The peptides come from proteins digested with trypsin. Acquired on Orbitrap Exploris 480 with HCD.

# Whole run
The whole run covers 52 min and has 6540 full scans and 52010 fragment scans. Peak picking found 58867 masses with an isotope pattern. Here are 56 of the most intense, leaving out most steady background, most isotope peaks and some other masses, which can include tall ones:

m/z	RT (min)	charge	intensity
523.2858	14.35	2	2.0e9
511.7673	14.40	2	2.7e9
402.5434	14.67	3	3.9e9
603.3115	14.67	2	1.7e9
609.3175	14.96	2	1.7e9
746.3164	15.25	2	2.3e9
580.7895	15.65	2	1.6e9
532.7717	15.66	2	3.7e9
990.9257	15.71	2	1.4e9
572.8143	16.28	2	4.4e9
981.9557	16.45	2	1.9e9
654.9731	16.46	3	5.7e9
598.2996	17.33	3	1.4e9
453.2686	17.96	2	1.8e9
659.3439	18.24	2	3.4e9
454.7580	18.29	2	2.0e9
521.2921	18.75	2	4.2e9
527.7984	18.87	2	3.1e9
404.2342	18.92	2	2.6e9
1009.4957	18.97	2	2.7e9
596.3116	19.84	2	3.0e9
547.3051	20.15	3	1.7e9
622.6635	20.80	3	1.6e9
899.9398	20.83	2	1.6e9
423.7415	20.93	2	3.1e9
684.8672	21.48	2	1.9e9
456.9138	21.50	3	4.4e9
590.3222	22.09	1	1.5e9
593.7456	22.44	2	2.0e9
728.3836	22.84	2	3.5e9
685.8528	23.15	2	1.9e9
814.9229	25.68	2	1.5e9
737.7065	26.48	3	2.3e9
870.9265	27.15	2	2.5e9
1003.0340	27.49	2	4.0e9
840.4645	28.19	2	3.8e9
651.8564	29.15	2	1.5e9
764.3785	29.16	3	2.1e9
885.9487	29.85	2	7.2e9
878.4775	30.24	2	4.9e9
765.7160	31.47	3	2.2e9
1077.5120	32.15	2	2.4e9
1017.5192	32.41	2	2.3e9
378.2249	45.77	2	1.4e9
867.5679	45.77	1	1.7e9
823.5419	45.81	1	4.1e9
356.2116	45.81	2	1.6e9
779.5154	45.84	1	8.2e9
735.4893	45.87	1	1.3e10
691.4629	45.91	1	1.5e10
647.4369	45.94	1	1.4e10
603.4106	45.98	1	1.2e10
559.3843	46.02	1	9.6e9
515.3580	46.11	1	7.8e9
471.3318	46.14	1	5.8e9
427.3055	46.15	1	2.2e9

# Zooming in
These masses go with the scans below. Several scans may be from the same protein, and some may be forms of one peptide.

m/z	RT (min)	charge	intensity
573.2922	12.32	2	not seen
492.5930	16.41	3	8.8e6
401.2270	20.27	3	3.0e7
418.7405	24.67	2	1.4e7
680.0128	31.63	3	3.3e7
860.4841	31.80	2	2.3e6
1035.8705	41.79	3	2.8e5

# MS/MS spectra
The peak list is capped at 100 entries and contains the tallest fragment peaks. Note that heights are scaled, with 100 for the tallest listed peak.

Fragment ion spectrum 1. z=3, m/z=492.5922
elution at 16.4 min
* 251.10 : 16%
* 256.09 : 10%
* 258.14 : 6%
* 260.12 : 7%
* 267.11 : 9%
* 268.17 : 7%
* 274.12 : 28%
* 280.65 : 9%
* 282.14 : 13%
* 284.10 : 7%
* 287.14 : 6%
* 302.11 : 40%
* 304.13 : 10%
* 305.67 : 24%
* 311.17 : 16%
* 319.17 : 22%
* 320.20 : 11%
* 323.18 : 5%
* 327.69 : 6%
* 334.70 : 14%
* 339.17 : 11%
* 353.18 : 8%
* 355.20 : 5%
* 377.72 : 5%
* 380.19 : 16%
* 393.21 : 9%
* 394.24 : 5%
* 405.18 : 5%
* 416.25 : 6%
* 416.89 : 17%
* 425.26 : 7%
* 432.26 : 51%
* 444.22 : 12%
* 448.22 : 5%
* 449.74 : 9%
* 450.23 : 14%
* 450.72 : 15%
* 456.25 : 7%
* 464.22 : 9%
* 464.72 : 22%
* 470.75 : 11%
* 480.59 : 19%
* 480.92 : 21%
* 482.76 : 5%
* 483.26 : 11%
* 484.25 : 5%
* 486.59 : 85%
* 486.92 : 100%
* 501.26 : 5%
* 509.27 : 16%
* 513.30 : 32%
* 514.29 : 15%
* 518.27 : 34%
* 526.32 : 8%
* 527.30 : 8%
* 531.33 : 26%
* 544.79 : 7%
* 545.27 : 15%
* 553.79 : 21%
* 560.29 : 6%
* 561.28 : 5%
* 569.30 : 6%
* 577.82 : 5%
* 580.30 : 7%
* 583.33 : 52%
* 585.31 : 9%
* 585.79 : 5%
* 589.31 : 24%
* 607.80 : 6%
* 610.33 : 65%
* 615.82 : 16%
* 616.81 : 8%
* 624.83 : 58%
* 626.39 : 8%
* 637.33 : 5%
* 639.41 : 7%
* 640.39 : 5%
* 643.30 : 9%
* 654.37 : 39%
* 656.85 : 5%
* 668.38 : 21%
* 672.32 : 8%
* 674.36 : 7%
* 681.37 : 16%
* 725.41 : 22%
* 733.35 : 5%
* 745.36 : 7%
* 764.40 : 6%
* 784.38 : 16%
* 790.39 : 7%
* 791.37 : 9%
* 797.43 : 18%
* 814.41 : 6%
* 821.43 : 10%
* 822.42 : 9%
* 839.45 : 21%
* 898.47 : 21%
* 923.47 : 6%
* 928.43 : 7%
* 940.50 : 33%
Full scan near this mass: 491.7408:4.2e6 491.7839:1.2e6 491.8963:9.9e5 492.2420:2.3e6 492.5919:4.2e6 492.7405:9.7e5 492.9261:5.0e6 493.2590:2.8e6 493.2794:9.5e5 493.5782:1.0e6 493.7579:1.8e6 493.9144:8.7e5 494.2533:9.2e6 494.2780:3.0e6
Sequence: YSATITNAAGTIHR (almost certain)
Fragment annotation:
y(3)	425.26
y(5)	583.33
y(6)	654.37
y(6)²⁺	327.69
y(7)	725.41
y(8)	839.45
y(9)	940.50
y(9)²⁺	470.75
y(10)²⁺	527.30
y(11)²⁺	577.82
y(13)²⁺	656.85
b(2)	251.10
y(6)-NH3²⁺	319.17
y(8)-H2O	821.43
y(8)-NH3	822.42
y(9)-NH3	923.47
y(11)-NH3²⁺	569.30
b(3)-H2O	304.13
b(4)-H2O	405.18
b(7)-H2O	733.35
parent-H2O³⁺	486.59
int(SAT)	260.12
int(TNA)	287.14
parent-H2O³⁺ iso1	486.92

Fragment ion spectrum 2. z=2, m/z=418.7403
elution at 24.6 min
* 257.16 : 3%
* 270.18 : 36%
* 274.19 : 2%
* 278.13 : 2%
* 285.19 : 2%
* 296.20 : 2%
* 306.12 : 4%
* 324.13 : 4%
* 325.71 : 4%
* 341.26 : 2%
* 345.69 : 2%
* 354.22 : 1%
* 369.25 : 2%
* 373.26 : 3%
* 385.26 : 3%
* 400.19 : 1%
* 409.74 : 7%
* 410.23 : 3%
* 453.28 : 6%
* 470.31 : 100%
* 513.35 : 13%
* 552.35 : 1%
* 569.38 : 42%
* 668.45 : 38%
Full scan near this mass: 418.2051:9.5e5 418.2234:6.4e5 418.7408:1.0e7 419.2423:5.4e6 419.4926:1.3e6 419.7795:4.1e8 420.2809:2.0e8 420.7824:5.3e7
Sequence: EGHPLRK (more likely than not)
Fragment annotation:
y(4)	513.35
y(5)²⁺	325.71
y(6)²⁺	354.22
b(3)	324.13
b(6)²⁺	345.69
b(3)-H2O	306.12
parent-H2O²⁺	409.74
parent-NH3²⁺	410.23

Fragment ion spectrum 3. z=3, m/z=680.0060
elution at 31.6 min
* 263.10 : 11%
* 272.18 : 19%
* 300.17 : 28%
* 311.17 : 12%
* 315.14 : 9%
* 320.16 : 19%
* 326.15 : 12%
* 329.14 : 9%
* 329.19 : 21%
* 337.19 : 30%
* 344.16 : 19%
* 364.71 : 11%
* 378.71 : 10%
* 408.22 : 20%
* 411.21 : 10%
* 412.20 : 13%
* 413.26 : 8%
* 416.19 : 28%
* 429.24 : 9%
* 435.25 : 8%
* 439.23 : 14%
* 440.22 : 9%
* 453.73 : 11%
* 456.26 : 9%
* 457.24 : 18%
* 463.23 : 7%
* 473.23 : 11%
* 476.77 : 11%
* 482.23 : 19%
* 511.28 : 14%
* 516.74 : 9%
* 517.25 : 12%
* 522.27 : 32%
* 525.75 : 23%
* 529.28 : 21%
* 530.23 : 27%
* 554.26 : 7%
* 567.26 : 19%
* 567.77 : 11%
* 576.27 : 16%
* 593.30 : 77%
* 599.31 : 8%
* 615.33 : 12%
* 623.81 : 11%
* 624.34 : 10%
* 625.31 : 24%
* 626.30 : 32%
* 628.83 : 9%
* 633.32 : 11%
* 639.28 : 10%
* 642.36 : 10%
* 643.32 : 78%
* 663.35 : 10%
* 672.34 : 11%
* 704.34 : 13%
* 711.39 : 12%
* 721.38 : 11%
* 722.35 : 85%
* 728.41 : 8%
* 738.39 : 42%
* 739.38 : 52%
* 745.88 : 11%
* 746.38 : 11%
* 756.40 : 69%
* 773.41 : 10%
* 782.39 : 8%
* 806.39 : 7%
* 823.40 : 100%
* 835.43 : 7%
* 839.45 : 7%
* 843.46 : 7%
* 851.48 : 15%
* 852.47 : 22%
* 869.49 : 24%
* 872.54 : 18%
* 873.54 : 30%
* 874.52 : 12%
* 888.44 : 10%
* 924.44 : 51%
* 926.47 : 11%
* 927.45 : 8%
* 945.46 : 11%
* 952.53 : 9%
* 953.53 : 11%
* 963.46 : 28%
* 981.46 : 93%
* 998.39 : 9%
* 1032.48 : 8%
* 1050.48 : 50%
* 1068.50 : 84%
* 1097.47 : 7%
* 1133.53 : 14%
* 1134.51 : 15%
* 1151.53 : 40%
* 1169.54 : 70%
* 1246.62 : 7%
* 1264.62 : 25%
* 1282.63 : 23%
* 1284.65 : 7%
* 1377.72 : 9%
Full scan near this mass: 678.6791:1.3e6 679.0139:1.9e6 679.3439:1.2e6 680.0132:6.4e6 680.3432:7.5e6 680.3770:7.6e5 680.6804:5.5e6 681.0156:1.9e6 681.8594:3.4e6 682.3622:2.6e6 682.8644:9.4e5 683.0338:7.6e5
Sequence: SVM(ox)TLFSGPTDIFSHQVR (about even)
Fragment annotation:
y(6)	773.41
y(11)²⁺	628.83
y(12)²⁺	672.34
y(13)²⁺	745.88
y(16)²⁺	926.47
b(7)	782.39
y(12)-H2O²⁺	663.35
b(11)-H2O	1134.51
y(13)²⁺ iso1	746.38
Probably co-isolated: INTQWLLTSGTTEANAWK [z=3] - b(3) 329.19, b(4) 457.24, b(5) 643.32, b(6) 756.40

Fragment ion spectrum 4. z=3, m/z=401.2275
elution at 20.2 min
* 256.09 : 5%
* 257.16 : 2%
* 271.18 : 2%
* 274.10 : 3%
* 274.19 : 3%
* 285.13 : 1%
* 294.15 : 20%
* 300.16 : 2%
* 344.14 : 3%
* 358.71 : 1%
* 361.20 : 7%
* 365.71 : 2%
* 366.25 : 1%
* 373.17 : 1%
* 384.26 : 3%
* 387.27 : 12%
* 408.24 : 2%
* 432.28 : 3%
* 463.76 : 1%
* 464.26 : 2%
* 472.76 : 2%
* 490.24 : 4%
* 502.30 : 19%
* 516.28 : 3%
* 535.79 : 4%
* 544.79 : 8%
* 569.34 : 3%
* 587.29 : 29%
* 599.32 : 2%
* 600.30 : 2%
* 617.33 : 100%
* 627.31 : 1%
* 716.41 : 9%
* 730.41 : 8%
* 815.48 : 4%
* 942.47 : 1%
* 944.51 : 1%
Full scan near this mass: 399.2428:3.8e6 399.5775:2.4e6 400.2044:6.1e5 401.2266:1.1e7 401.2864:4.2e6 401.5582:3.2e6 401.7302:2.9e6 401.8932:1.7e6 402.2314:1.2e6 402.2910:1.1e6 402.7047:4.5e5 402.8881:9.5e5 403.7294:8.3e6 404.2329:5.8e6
Sequence: IGSEVFHTLAK (highly likely)
Fragment annotation:
y(4)	432.28
y(5)	569.34
y(6)	716.41
y(6)²⁺	358.71
y(7)	815.48
y(7)²⁺	408.24
y(8)	944.51
y(8)²⁺	472.76
y(9)²⁺	516.28
y(10)²⁺	544.79
y(8)-H2O²⁺	463.76
y(10)-H2O²⁺	535.79
y(8)-H2O²⁺ iso1	464.26

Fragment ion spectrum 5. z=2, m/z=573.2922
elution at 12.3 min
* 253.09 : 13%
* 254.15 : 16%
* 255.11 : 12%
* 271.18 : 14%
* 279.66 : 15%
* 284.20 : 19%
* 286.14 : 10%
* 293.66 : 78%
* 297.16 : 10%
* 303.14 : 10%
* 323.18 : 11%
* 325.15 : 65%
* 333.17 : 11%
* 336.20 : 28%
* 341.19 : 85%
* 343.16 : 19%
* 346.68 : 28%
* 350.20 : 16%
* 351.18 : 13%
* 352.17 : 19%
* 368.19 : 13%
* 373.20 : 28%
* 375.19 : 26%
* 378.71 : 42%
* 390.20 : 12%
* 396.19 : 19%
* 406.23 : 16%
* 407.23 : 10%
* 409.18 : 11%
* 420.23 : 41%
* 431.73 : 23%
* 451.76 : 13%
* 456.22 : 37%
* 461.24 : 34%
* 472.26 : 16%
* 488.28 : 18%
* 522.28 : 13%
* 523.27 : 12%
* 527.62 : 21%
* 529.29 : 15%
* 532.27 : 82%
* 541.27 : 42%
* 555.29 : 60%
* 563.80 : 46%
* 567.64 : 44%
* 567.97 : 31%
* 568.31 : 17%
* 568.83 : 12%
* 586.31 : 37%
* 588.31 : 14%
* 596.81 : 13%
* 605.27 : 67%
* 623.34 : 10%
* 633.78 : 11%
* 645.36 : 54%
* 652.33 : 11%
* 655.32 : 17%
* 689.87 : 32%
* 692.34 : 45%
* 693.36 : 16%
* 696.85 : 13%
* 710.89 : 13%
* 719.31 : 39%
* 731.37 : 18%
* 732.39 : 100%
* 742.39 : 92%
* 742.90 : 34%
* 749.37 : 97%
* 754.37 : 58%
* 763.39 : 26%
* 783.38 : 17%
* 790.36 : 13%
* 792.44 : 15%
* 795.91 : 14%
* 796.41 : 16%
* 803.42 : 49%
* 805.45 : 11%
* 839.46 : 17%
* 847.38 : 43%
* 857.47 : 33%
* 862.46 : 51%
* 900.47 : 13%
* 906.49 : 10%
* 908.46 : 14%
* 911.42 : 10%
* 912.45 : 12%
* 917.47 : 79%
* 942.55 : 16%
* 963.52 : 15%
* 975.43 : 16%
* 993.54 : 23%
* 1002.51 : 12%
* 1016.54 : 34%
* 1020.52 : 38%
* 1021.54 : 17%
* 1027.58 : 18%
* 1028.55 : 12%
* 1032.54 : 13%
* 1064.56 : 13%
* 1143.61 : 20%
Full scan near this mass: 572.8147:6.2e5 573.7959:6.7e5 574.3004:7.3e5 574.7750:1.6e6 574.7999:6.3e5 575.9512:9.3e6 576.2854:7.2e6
Sequence: EVNASIAANEK (almost certain)
Fragment annotation:
y(3)	390.20
y(4)	461.24
y(5)	532.27
y(6)	645.36
y(6)²⁺	323.18
y(7)	732.39
y(8)	803.42
y(9)	917.47
y(10)	1016.54
b(3)	343.16
b(3)-H2O	325.15
b(4)-H2O	396.19
Probably co-isolated: GLGAGANPEM(ox)GR [z=2] - b(7) 541.27, y(5) 605.27, y(6) 719.31, y(7) 790.36, y(8) 847.38, y(10) 975.43

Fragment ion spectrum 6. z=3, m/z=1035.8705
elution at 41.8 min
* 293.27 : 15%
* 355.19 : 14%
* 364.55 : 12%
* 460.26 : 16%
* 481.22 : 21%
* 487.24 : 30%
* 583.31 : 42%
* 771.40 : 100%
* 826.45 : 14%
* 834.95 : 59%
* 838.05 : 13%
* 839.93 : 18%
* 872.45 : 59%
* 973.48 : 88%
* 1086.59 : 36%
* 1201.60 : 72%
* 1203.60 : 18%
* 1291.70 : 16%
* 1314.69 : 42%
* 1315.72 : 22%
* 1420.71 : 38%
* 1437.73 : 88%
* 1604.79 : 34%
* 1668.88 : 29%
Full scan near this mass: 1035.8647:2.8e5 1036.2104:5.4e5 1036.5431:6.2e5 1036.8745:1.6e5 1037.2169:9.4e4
Sequence: QILDWHTLTSLEPGSLIDLTTPVDGEVR (highly likely)
Fragment annotation:
y(4)	460.26
y(7)	771.40
y(8)	872.45
y(9)	973.48
y(10)	1086.59
y(11)	1201.60
y(12)	1314.69
y(16)	1668.88
y(16)²⁺	834.95
b(12)	1437.73
b(15)²⁺	839.93
b(12)-NH3	1420.71
int(PGSLID)	583.31

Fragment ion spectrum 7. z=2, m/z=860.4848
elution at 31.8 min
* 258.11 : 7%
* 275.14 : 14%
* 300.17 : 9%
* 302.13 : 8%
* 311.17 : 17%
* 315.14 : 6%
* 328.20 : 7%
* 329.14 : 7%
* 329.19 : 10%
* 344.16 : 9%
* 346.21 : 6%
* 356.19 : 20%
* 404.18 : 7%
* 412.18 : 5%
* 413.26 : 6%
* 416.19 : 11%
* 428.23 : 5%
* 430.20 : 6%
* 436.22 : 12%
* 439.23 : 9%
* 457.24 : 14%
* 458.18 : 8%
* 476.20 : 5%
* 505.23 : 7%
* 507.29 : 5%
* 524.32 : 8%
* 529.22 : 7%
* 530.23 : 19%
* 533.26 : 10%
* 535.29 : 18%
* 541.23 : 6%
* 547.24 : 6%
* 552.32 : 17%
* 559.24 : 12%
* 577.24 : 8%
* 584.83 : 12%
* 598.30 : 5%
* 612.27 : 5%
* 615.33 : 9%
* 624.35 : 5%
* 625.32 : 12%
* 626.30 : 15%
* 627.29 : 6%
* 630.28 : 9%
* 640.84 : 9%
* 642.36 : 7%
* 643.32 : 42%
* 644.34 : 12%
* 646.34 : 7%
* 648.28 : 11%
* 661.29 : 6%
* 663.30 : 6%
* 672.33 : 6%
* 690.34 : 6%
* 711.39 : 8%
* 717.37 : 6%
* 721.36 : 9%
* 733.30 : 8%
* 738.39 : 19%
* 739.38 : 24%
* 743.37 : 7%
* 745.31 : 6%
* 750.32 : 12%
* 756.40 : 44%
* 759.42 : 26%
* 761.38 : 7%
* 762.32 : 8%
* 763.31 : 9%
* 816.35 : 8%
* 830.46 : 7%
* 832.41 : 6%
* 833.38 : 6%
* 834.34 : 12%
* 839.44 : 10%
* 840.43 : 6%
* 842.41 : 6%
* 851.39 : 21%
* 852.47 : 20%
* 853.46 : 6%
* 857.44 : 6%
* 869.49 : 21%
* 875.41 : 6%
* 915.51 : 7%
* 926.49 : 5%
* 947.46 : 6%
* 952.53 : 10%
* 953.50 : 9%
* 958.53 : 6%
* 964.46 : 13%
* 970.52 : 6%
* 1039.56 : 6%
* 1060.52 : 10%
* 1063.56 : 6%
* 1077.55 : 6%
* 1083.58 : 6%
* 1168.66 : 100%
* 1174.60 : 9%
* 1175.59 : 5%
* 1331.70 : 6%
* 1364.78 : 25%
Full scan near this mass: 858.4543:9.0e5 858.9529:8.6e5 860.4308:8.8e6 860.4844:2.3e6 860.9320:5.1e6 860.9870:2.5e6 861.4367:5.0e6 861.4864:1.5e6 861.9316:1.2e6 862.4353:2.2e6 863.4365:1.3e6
Sequence: LGANPVPLQLAIGAEEK (highly likely)
Fragment annotation:
y(5)	533.26
y(6)	646.34
y(8)	830.46
y(9)	958.53
y(11)	1168.66
y(11)²⁺	584.83
y(13)	1364.78
b(4)	356.19
b(6)	552.32
b(5)-NH3	436.22
b(6)-NH3	535.29
a(4)	328.20
int(NPV)	311.17

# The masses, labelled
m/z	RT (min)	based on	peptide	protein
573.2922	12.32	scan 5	EVNASIAANEK	-
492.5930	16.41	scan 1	YSATITNAAGTIHR	-
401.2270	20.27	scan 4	IGSEVFHTLAK	-
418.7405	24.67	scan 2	EGHPLRK (uncertain)	nuoC, if the peptide is right
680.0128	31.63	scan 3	SVM(ox)TLFSGPTDIFSHQVR (only a guess)	-
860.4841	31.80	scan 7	LGANPVPLQLAIGAEEK	-
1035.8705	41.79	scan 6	QILDWHTLTSLEPGSLIDLTTPVDGEVR	-